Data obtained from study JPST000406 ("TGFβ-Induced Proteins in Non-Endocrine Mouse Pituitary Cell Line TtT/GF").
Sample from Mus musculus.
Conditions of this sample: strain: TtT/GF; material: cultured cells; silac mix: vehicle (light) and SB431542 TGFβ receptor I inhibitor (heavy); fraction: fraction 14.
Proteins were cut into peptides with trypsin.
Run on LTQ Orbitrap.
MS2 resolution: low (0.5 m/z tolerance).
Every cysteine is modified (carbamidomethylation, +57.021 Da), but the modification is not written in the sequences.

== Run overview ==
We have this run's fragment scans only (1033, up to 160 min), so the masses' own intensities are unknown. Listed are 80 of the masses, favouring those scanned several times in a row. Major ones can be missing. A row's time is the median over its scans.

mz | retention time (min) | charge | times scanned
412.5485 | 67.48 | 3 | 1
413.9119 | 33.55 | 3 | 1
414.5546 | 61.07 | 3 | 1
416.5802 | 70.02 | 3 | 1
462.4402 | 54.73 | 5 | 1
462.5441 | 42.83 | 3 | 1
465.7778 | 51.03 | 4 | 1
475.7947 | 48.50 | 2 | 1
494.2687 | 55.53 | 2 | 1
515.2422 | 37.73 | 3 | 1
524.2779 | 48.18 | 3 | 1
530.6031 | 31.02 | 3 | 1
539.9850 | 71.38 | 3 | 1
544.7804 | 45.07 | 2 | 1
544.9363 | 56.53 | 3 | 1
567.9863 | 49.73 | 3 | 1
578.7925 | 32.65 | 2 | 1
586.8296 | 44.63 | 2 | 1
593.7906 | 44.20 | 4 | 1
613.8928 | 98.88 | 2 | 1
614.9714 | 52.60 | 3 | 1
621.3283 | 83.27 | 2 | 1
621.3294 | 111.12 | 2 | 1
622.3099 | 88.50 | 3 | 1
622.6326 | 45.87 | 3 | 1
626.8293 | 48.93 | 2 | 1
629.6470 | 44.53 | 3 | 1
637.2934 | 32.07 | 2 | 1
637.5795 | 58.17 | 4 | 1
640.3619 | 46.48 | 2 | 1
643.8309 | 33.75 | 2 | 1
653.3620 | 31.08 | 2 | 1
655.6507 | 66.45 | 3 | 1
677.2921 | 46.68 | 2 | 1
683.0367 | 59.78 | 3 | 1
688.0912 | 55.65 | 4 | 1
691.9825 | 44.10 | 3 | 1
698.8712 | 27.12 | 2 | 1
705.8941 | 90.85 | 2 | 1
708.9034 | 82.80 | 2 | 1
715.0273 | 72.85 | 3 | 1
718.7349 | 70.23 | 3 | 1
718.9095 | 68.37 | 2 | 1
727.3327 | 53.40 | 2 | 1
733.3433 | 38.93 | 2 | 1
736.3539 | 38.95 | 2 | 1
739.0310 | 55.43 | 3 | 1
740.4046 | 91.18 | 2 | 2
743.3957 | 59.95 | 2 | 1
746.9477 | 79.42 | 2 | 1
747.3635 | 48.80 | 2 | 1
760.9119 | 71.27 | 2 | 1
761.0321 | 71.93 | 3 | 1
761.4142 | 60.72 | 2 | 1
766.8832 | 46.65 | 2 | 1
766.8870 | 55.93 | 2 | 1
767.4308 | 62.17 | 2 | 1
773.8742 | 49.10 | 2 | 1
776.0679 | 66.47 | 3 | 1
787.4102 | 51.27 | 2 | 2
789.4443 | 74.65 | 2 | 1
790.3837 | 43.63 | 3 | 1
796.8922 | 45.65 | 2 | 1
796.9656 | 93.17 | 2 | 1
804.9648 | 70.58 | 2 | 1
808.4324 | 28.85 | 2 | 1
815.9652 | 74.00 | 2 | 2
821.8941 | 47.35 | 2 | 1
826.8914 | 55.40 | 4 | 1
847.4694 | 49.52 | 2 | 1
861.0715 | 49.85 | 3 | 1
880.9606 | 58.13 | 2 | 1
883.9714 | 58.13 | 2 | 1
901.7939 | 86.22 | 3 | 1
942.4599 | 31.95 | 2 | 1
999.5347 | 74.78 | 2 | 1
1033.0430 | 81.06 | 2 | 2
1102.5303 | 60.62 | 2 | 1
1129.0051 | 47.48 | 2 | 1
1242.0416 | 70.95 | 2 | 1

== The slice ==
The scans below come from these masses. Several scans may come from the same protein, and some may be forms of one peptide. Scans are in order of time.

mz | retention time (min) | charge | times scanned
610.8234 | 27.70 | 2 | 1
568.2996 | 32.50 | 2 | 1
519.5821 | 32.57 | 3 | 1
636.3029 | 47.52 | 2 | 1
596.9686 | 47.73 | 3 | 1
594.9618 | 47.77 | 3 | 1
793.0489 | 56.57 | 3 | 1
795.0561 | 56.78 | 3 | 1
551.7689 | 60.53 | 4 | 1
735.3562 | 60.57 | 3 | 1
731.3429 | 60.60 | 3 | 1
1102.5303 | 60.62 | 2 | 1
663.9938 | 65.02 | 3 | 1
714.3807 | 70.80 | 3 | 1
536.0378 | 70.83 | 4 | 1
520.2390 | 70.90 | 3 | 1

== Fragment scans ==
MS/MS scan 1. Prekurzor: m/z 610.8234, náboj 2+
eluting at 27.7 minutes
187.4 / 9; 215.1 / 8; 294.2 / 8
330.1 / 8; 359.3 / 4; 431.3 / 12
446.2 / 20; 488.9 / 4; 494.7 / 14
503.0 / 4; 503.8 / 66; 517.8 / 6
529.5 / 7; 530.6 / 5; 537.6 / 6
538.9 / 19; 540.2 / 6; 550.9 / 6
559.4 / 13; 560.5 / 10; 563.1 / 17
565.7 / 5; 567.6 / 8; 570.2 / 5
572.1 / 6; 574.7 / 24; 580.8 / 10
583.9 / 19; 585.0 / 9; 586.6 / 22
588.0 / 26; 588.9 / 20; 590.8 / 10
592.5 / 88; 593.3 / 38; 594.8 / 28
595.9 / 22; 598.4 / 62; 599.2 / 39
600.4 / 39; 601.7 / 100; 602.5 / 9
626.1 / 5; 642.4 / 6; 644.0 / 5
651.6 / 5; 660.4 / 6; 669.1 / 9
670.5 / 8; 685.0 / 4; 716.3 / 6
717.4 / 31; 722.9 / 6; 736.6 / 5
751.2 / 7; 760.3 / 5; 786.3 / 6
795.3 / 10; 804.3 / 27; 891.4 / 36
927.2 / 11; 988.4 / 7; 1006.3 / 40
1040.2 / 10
Identified fragments: p-H2O++ at 601.7, y9++ at 503.8, y9 at 1006.3, y8 at 891.4, y6 at 717.4, y7 at 804.3, y8++ at 446.2, y4 at 559.4, y3 at 431.3, b9 at 927.2, b10 at 1040.2, y2 at 294.2, b2 at 215.1, b3 at 330.1, y9-H2O at 988.4, y5 at 660.4, y7-H2O at 786.3, y5-H2O at 642.4, y6++ at 359.3
Ranking: {"TLDSSGTQHLR[Label:13C(6)]": "very high, 99%"}

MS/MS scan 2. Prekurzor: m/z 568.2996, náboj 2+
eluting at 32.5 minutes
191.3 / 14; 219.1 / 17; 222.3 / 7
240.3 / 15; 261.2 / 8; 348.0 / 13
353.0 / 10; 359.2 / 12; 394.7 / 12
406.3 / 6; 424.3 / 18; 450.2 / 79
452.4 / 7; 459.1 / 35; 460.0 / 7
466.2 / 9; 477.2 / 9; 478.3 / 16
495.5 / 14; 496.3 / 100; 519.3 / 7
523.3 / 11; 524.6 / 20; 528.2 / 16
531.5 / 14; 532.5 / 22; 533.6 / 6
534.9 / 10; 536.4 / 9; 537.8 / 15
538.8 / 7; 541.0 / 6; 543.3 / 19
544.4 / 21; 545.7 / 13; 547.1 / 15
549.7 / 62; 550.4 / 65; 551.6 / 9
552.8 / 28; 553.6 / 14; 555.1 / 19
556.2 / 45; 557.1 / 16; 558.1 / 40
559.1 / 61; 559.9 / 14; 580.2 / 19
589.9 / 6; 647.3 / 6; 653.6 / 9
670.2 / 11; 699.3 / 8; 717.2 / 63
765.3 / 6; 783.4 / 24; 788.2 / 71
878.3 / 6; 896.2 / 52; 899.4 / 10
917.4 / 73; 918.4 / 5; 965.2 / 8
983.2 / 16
Identified fragments: y8 at 917.4, y7 at 788.2, y6 at 717.2, p-H2O++ at 559.1, b8 at 896.2, b5 at 556.2, y8++ at 459.1, b7 at 783.4, y9++ at 524.6, y5 at 580.2, b2 at 219.1, b5 M+1 at 557.1, b9 at 983.2, y2 at 240.3, b3 at 348.0, y7++ at 394.7, y6++ at 359.2, b6 at 670.2, y3 at 353.0, y8-H2O at 899.4, y4 at 466.2, y6-H2O at 699.3, b9-H2O at 965.2, b8-H2O at 878.3, b7-H2O at 765.3, y8 M+1 at 918.4
Ranking: {"SMEAHNILSK[Label:13C(6)]": "very high, 99%"}

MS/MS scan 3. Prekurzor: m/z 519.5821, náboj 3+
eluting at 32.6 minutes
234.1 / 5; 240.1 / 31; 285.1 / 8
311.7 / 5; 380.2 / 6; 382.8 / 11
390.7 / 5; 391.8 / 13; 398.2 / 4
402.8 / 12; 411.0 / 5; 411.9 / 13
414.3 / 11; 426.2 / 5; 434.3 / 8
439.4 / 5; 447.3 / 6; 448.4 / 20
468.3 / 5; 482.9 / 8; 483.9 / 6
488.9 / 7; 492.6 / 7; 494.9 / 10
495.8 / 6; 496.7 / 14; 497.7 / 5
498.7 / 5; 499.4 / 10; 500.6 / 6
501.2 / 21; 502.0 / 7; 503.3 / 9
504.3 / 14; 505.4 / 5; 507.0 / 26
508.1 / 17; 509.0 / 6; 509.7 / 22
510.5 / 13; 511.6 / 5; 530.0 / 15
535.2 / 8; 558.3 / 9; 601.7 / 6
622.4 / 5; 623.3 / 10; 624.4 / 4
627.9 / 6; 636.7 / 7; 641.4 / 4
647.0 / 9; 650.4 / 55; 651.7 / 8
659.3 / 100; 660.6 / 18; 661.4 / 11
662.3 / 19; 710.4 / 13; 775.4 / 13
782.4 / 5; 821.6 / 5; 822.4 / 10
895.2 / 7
Identified fragments: b11++ at 659.3, b11-H2O++ at 650.4, y2 at 240.1, b7++ at 448.4, y6 at 662.3, b8++ at 530.0, b6++ at 391.8, y7 at 775.4, y12++ at 710.4, b6-H2O++ at 382.8, y5 at 499.4, b9++ at 558.3, b2 at 285.1, b4 at 535.2, y11++ at 636.7, b3-H2O at 380.2, b6 at 782.4, b5 at 622.4, b3 at 398.2
Ranking: {"HFIHSCLYGSDSK[Label:13C(6)]": "very high, 99%"}

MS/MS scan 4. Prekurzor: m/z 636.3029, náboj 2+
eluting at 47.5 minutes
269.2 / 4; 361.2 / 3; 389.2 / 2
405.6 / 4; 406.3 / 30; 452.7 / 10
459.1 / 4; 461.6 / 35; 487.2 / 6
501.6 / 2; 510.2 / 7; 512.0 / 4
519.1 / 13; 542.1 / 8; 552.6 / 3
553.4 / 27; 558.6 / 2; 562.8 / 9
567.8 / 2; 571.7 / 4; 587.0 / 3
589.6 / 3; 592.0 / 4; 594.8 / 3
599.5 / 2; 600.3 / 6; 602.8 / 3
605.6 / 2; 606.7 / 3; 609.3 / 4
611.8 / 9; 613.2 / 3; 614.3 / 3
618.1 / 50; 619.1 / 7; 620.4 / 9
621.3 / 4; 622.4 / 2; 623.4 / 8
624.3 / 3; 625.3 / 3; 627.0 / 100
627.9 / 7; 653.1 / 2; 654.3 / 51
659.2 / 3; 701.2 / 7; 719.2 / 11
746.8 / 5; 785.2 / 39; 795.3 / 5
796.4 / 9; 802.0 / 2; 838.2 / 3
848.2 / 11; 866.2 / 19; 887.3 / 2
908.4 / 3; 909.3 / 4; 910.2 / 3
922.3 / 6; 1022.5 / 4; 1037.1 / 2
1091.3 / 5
Identified fragments: p-H2O++ at 627.0, y5 at 654.3, b5 at 618.1, y6 at 785.2, y7++ at 461.6, y3 at 406.3, y4 at 553.4, b7 at 866.2, y8++ at 519.1, b6 at 719.2, b7-H2O at 848.2, y7-H2O++ at 452.7, y9++ at 562.8, b6-H2O at 701.2, b5 M+1 at 619.1, b4 at 487.2, y7 at 922.3, b9 at 1091.3, a4 at 459.1
Ranking: {"FSDHMTFPQR[Label:13C(6)]": "very high, 99%"}

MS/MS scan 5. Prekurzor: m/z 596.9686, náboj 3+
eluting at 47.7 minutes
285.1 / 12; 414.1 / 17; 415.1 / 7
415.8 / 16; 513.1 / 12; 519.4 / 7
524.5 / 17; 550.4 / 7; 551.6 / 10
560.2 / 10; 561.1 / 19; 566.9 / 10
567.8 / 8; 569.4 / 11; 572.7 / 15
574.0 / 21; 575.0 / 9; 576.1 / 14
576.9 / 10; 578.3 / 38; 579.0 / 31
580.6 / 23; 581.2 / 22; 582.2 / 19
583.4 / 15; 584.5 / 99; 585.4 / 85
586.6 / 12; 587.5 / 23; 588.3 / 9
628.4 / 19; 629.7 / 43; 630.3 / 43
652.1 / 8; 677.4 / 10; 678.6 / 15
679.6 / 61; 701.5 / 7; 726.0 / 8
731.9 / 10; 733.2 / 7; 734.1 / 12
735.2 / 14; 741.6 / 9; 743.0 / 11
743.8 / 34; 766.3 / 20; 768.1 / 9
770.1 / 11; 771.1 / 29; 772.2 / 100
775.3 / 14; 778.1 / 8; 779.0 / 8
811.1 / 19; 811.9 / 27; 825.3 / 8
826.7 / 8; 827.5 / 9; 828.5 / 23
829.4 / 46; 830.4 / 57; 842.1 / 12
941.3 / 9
Identified fragments: y14++ or b7-NH3 at 772.2, y12++ at 679.6, y7 at 830.4, y15++ at 829.4, y11++ at 630.3, y13++ at 743.8, b14++ at 775.3, b3-H2O at 285.1, y6 at 733.2
Ranking: {"MNGQVVCAVPHNLESK[Label:13C(6)]": "very high, 99%"}

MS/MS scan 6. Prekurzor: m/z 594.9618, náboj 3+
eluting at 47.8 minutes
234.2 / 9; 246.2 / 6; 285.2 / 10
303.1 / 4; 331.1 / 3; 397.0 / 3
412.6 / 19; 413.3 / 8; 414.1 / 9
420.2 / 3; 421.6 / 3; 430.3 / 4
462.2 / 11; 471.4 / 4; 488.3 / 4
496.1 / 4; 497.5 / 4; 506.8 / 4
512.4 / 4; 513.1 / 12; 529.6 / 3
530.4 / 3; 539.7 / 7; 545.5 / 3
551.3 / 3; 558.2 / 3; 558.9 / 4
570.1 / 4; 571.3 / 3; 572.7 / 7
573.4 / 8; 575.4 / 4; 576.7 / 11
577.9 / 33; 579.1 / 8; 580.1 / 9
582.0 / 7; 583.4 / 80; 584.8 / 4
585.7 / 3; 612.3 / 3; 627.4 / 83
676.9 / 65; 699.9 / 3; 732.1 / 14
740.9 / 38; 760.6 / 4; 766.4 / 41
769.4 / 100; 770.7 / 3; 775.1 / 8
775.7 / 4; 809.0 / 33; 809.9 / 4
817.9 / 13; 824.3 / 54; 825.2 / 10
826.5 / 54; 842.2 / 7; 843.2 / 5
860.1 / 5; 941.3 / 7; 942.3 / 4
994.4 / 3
Relative to scan 5, this peptide measures about 6.02 Da lighter. Moved by the same mass, divided by the ion's charge: scan 5's y7 to 824.3, y11++ to 627.4, y12++ to 676.9, y13++ to 740.9, y15++ to 826.5.
Identified fragments: y14++ at 769.4, y11++ at 627.4, y12++ at 676.9, y7 at 824.3, y15++ at 826.5, b14-H2O++ at 766.4, y13++ at 740.9, y10++ at 577.9, y7++ or y11-H2O+++ at 412.6, y13-H2O++ at 732.1, y15-NH3++ or y15-H2O++ at 817.9, b5-NH3 at 513.1, y8++ at 462.2, b3-H2O at 285.2, y7 M+1 at 825.2, y2 at 234.2, b4-NH3 at 414.1, b2 at 246.2, b3 at 303.1, y9 at 994.4, b6-NH3 at 612.3
Ranking: {"MNGQVVCAVPHNLESK": "very high, 99%"}

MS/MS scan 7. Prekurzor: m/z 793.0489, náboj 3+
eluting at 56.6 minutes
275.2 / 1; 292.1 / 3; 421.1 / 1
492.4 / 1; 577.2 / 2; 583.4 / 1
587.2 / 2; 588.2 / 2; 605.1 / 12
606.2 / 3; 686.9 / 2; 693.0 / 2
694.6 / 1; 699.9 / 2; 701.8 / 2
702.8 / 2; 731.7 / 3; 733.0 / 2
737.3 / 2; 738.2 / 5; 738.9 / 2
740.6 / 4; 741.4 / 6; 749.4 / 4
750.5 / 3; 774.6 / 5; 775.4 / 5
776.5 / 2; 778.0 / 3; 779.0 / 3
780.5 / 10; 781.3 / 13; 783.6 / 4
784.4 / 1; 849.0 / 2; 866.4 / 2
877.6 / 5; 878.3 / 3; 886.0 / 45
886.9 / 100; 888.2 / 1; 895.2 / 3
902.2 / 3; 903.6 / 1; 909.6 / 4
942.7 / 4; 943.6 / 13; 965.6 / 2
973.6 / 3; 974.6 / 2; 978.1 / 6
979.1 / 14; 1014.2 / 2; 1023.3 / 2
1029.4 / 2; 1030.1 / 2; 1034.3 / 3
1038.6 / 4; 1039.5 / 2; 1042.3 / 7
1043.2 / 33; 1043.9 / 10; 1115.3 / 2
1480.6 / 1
Identified fragments: y18++ at 886.9, y21++ or b20-H2O++ at 1043.2, y20++ at 979.1, y19++ at 943.6, b5 at 605.1, y15++ at 738.2, b8 at 902.2, b2 at 292.1, b5 M+1 at 606.2, b9 at 973.6
Ranking: {"YQEALPTVANSTGPHAASCFGAK": "very high, 99%"}

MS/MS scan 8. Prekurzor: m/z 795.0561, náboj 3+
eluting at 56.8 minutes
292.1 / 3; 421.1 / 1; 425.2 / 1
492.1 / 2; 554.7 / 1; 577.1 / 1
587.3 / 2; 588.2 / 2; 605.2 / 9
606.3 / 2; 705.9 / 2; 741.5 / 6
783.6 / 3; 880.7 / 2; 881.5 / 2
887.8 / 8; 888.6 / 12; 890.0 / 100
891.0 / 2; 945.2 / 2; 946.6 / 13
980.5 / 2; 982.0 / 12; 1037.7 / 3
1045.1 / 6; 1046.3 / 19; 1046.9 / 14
Relative to scan 7, the neutral mass is about 6.02 Da heavier. Shared peaks include scan 7's b2. Moved by the same mass, divided by the ion's charge: scan 7's y15++ to 741.5, y18++ to 890.0, y19++ to 946.6, y20++ to 982.0.
Identified fragments: y18++ at 890.0, y21++ at 1046.3, y19++ at 946.6, y20++ at 982.0, b5 or y12++ at 605.2, y15++ at 741.5, y21-H2O++ at 1037.7, b2 at 292.1, b4 at 492.1, b3 at 421.1
Ranking: {"YQEALPTVANSTGPHAASCFGAK[Label:13C(6)]": "high, 90%"}

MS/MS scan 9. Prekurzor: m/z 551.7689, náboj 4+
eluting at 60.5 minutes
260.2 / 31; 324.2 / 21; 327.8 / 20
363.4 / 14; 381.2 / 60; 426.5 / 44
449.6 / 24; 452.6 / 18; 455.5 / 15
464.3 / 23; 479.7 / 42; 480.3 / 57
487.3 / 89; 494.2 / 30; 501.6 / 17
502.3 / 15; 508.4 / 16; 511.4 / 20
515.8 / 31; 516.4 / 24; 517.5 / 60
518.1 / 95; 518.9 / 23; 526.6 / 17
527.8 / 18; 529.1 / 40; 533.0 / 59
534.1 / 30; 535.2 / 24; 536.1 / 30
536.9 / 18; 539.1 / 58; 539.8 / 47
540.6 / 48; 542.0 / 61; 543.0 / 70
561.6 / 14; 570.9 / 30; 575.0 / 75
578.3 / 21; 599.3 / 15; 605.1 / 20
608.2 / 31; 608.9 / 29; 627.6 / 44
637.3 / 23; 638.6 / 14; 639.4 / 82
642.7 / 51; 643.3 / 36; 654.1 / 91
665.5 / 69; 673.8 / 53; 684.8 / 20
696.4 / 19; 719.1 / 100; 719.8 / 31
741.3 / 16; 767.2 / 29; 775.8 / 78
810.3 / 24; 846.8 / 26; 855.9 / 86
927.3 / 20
Identified fragments: y6 at 654.1, b14++ at 855.9, b11++ at 639.4, b13++ at 775.8, b10++ at 575.0, y4 at 381.2, y9++ at 529.1, b2 at 260.2, b12++ at 719.8, y5 at 494.2, b15+++ at 608.9, y7 or b13-H2O++ at 767.2, y8++ at 464.3, y6-NH3 at 637.3, y3 at 324.2, b18+++ at 684.8, y6++ at 327.8, y8 at 927.3, b7 at 741.3, a5 at 599.3
Ranking: {"R[Label:13C(6)]PHETGGYMLECLCLGNGK[Label:13C(6)]": "very high, 99%"}

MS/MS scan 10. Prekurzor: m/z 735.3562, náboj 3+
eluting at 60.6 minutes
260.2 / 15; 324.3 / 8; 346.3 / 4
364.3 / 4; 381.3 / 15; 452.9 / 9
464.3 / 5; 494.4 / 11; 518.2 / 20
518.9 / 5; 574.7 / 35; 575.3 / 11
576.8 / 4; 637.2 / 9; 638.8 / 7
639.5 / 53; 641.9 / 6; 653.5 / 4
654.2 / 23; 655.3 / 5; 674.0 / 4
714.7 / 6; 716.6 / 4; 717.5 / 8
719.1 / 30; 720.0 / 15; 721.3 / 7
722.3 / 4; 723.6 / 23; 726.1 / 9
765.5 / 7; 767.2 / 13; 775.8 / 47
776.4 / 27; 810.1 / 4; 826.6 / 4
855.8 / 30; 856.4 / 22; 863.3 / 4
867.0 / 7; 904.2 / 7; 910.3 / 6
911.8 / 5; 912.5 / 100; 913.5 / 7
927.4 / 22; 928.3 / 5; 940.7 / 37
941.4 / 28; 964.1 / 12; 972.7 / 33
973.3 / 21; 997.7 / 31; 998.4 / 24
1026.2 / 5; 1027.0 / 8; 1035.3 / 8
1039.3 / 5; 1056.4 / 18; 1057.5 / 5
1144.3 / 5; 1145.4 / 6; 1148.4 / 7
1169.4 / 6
The same neutral mass as scan 9, at another charge and at about the same time. Recurring here: scan 9's b13++, b14++, y3, y4, y5, y6, y8 and y8++.
Identified fragments: b15++ at 912.5, b11++ at 639.5, b13++ at 775.8, b16++ at 940.7, b10++ at 574.7, y17++ at 972.7, b17++ at 997.7, b12++ at 719.1, b14++ at 855.8, y6 at 654.2, y8 at 927.4, b9++ at 518.2, y9 at 1056.4, b2 at 260.2, y4 at 381.3, y7 at 767.2, y5 at 494.4, b8++ at 452.9, y6-NH3 at 637.2, b9 at 1035.3, y3 at 324.3, b10 at 1148.4, y8-NH3 at 910.3, y10 at 1169.4, y9 M+1 at 1057.5, y8 M+1 at 928.3, y6 M+1 at 655.3, y8++ at 464.3
Ranking: {"R[Label:13C(6)]PHETGGYMLECLCLGNGK[Label:13C(6)]": "very high, 99%"}

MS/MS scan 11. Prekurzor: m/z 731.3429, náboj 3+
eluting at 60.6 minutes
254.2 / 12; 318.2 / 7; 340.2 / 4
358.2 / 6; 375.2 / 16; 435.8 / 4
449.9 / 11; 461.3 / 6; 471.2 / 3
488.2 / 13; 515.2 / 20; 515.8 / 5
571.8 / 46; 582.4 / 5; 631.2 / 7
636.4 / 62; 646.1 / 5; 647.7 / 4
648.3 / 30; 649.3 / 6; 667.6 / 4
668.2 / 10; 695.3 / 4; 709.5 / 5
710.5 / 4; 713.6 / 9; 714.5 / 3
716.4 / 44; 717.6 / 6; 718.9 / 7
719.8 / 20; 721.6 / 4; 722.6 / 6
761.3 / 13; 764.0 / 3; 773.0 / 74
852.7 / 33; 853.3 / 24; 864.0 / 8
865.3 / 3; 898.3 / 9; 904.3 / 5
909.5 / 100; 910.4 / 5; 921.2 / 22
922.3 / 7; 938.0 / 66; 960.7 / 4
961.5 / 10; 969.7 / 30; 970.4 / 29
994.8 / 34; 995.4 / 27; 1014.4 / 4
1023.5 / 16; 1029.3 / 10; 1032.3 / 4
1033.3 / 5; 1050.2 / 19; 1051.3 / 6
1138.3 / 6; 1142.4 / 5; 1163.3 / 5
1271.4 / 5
Identified fragments: b15++ at 909.5, b13++ at 773.0, b16++ at 938.0, b11++ at 636.4, b10++ at 571.8, b12++ at 716.4, b17++ at 994.8, b14++ at 852.7, y17++ at 969.7, y6 at 648.3, y8 at 921.2, b9++ at 515.2, y9 at 1050.2, b18++ at 1023.5, y4 at 375.2, y7 at 761.3, y5 at 488.2, b2 at 254.2, b8++ at 449.9, b9 at 1029.3, b8 at 898.3, y3 at 318.2, y8 M+1 at 922.3, y6-NH3 at 631.2, y9 M+1 at 1051.3, y6 M+1 at 649.3, y8++ at 461.3, b10 at 1142.4, b11 at 1271.4, y10++ at 582.4, y10 at 1163.3, y8-NH3 at 904.3, y11++ at 647.7, y9-H2O at 1032.3, y5-NH3 at 471.2
Ranking: {"RPHETGGYMLECLCLGNGK": "very high, 99%"}

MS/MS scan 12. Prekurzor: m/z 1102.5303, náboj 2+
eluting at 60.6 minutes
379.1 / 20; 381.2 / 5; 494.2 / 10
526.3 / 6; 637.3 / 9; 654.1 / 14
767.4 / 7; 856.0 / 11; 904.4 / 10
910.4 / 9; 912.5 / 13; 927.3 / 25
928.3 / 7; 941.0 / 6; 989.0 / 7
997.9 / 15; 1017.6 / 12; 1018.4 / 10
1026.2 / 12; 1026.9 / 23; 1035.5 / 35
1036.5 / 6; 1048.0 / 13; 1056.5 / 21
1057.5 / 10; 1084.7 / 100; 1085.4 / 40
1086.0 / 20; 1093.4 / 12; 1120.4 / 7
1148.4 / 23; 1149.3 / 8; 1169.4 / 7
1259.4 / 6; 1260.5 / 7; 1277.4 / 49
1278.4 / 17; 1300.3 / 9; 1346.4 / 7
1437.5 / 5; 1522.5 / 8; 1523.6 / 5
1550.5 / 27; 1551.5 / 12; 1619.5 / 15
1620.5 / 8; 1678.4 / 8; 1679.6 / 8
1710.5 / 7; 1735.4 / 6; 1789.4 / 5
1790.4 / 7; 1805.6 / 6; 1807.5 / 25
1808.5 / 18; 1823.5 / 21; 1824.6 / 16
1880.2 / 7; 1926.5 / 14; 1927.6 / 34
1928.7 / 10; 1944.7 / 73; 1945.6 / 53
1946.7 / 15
Same neutral mass as scan 9, in a different charge state and at about the same time. Recurring here: scan 9's b14++, y4, y5, y6 and y8.
Identified fragments: y17 at 1944.7, y17 M+1 at 1945.6, b11 at 1277.4, b9 at 1035.5, y17-NH3 at 1927.6, b13 at 1550.5, y8 at 927.3, y16 at 1807.5, b10 at 1148.4, y9 at 1056.5, b15 at 1823.5, b3-H2O at 379.1, y16 M+1 at 1808.5, b11 M+1 at 1278.4, b15 M+1 at 1824.6, b17++ at 997.9, y6 at 654.1, b15++ at 912.5, p-H2O++ at 1093.4, b18++ at 1026.2, b13 M+1 at 1551.5, b14++ at 856.0, y17-NH3 M+1 at 1928.7, y9 M+1 at 1057.5, b8 or y16++ at 904.4, y5 at 494.2, y11 at 1300.3, y6-NH3 at 637.3, a13 at 1522.5, b10 M+1 at 1149.3, y15 at 1678.4, y15 M+1 at 1679.6, y7 at 767.4, b14 at 1710.5, b11-NH3 at 1260.5, a10 at 1120.4, y10 at 1169.4, y8 M+1 at 928.3, b11-H2O at 1259.4, b9 M+1 at 1036.5, b16++ at 941.0, b4 at 526.3, b15-H2O at 1805.6, y16-H2O at 1789.4, y4 at 381.2, b12 at 1437.5
Ranking: {"R[Label:13C(6)]PHETGGYMLECLCLGNGK[Label:13C(6)]": "very high, 99%"}

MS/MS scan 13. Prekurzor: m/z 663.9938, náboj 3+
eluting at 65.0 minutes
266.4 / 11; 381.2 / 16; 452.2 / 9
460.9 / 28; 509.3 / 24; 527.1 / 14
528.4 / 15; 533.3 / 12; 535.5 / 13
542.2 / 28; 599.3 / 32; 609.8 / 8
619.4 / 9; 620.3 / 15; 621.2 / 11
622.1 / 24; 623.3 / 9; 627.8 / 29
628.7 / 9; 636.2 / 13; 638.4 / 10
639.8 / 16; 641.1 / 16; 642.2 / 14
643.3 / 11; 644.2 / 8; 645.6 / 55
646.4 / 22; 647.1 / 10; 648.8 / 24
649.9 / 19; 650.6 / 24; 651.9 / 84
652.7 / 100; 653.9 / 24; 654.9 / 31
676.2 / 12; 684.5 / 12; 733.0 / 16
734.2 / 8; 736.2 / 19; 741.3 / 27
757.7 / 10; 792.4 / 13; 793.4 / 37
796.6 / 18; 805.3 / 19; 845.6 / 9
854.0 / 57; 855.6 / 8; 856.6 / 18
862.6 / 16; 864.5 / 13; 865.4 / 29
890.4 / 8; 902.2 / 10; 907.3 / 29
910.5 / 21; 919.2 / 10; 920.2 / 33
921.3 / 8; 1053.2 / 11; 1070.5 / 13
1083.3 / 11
Identified fragments: y7 at 793.4, b7 at 920.2, b9++ at 599.3, y8 at 907.3, y14++ at 865.4, b10++ at 627.8, b8++ at 542.2, b12++ at 741.3, y4 at 509.3, y5 at 622.1, b13++ at 805.3, y6 at 736.2, y3 at 381.2, b14++ at 862.6, y9++ at 535.5, y9 at 1070.5, b11++ at 684.5, b8 at 1083.3, b7-H2O at 902.2, b15++ at 919.2, y5 M+1 at 623.3, b7 M+1 at 921.3
Ranking: {"LFFHCSQYNGNLQDLK[Label:13C(6)]": "very high, 99%"}

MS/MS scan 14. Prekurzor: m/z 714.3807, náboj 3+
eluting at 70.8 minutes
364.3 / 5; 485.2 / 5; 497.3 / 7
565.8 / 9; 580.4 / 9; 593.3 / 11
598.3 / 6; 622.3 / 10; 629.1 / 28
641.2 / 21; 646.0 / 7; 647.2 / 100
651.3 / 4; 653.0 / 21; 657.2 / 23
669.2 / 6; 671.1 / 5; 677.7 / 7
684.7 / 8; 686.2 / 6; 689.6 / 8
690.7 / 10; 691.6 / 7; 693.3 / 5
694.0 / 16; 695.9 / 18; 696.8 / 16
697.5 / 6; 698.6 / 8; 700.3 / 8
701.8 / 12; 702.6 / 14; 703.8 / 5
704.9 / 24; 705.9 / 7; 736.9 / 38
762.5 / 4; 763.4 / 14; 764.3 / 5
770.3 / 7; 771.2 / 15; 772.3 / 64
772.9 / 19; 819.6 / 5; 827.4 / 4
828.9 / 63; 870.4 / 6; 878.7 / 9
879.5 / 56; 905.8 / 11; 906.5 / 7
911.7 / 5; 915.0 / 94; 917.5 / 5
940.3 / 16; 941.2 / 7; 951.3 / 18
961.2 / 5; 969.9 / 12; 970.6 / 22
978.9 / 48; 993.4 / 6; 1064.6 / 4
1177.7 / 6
Identified fragments: y16++ at 915.0, y13++ at 772.3, y14++ at 828.9, y15++ at 879.5, y17++ at 978.9, y12++ at 736.9, y17+++ at 653.0, y13-H2O++ at 763.4, y4 at 593.3, y10++ at 622.3, b6-H2O at 580.4, y9++ or b11-H2O++ at 565.8, b8 at 770.3, b6 at 598.3, y8 at 993.4, b5 at 485.2
Ranking: {"ALQATLATQLHGIDDHFQR[Label:13C(6)]": "very high, 99%"}

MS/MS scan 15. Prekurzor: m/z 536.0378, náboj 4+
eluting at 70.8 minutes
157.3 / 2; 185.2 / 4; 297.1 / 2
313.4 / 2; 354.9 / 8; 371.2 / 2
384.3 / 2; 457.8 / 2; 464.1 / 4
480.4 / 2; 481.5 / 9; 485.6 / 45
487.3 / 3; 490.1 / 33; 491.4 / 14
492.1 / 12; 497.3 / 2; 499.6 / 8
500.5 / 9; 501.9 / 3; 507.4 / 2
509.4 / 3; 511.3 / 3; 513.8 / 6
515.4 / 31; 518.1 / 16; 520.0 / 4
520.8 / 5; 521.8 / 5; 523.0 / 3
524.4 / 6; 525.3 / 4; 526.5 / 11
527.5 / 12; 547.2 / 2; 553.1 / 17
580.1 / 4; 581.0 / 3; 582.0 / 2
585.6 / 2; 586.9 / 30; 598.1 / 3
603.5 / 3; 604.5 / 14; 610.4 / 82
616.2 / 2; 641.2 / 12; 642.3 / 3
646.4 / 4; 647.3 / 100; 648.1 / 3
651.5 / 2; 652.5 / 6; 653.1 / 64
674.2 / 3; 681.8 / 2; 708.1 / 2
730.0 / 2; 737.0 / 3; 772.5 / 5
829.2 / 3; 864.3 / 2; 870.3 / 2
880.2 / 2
The same neutral mass as scan 14, at another charge and at about the same time. Recurring here: scan 14's y12++, y13++ and y17+++.
Identified fragments: y16+++ at 610.4, y17+++ at 653.1, y13+++ at 515.4, y15+++ at 586.9, y14+++ at 553.1, y16-H2O+++ at 604.5, y12+++ at 492.1, y13++ at 772.5, b2 at 185.2, b12++ at 603.5, y12++ at 737.0, b4 at 384.3
Ranking: {"ALQATLATQLHGIDDHFQR[Label:13C(6)]": "very high, 99%"}

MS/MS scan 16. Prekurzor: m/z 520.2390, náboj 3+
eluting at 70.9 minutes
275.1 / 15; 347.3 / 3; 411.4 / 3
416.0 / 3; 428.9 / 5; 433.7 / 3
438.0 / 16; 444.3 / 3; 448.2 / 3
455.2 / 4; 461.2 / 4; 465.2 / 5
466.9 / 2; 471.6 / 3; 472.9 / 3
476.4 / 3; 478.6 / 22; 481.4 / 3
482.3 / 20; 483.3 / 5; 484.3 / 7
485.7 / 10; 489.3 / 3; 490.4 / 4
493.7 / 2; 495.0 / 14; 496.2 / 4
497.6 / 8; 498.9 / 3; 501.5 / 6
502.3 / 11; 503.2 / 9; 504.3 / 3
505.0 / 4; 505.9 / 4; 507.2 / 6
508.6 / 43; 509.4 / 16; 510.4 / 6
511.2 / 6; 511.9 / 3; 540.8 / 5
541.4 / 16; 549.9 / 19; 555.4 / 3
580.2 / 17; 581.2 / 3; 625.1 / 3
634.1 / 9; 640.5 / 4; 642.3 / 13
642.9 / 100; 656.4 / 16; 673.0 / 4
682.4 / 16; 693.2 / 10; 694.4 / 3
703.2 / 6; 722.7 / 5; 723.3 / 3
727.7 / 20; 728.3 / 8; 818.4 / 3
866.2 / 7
Identified fragments: y9++ at 642.9, y10+++ at 482.3, y8++ at 549.9, y4 at 580.2, b2 at 275.1, y5 at 693.2, y7++ at 485.7, b6 at 866.2, b5 at 703.2, y3 at 465.2, b3 at 461.2, y5 M+1 at 694.4, y4 M+1 at 581.2
Ranking: {"NCWQNYLDFHR[Label:13C(6)]": "very high, 99%"}

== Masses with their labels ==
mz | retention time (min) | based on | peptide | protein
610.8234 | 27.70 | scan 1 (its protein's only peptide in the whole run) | TLDSSGTQHLR[Label:13C(6)] | Bud13 (rests on one peptide)
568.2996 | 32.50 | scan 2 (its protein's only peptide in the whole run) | SMEAHNILSK[Label:13C(6)] | Ssu72 (rests on one peptide)
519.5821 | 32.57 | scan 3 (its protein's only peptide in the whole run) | HFIHSCLYGSDSK[Label:13C(6)] | Nol7 (rests on one peptide)
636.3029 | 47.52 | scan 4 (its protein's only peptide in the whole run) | FSDHMTFPQR[Label:13C(6)] | Ugt1a6 (rests on one peptide)
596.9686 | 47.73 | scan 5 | MNGQVVCAVPHNLESK[Label:13C(6)] | Csde1
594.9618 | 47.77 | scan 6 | MNGQVVCAVPHNLESK | Csde1
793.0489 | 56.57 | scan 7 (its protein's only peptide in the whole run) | YQEALPTVANSTGPHAASCFGAK | Ctnnd1 (rests on one peptide)
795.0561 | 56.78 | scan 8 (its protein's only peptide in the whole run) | YQEALPTVANSTGPHAASCFGAK[Label:13C(6)] | Ctnnd1 (rests on one peptide)
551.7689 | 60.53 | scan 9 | R[Label:13C(6)]PHETGGYMLECLCLGNGK[Label:13C(6)] | Fn1
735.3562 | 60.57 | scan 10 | R[Label:13C(6)]PHETGGYMLECLCLGNGK[Label:13C(6)] | Fn1
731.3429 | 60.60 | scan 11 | RPHETGGYMLECLCLGNGK | Fn1
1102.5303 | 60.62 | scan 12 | R[Label:13C(6)]PHETGGYMLECLCLGNGK[Label:13C(6)] | Fn1
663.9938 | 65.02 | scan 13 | LFFHCSQYNGNLQDLK[Label:13C(6)] | Csde1
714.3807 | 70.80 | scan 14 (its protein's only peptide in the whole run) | ALQATLATQLHGIDDHFQR[Label:13C(6)] | Gpc1 (rests on one peptide)
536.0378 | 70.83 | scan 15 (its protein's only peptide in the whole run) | ALQATLATQLHGIDDHFQR[Label:13C(6)] | Gpc1 (rests on one peptide)
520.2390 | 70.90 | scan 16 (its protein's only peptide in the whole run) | NCWQNYLDFHR[Label:13C(6)] | Cox6b1 (rests on one peptide)

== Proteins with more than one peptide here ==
- Scans 5, 6 and 13: 2 peptides of Cold shock domain-containing protein E1 (Csde1, Q91W50). These scans cover residues 49-64 and 100-115 of its 798 residues.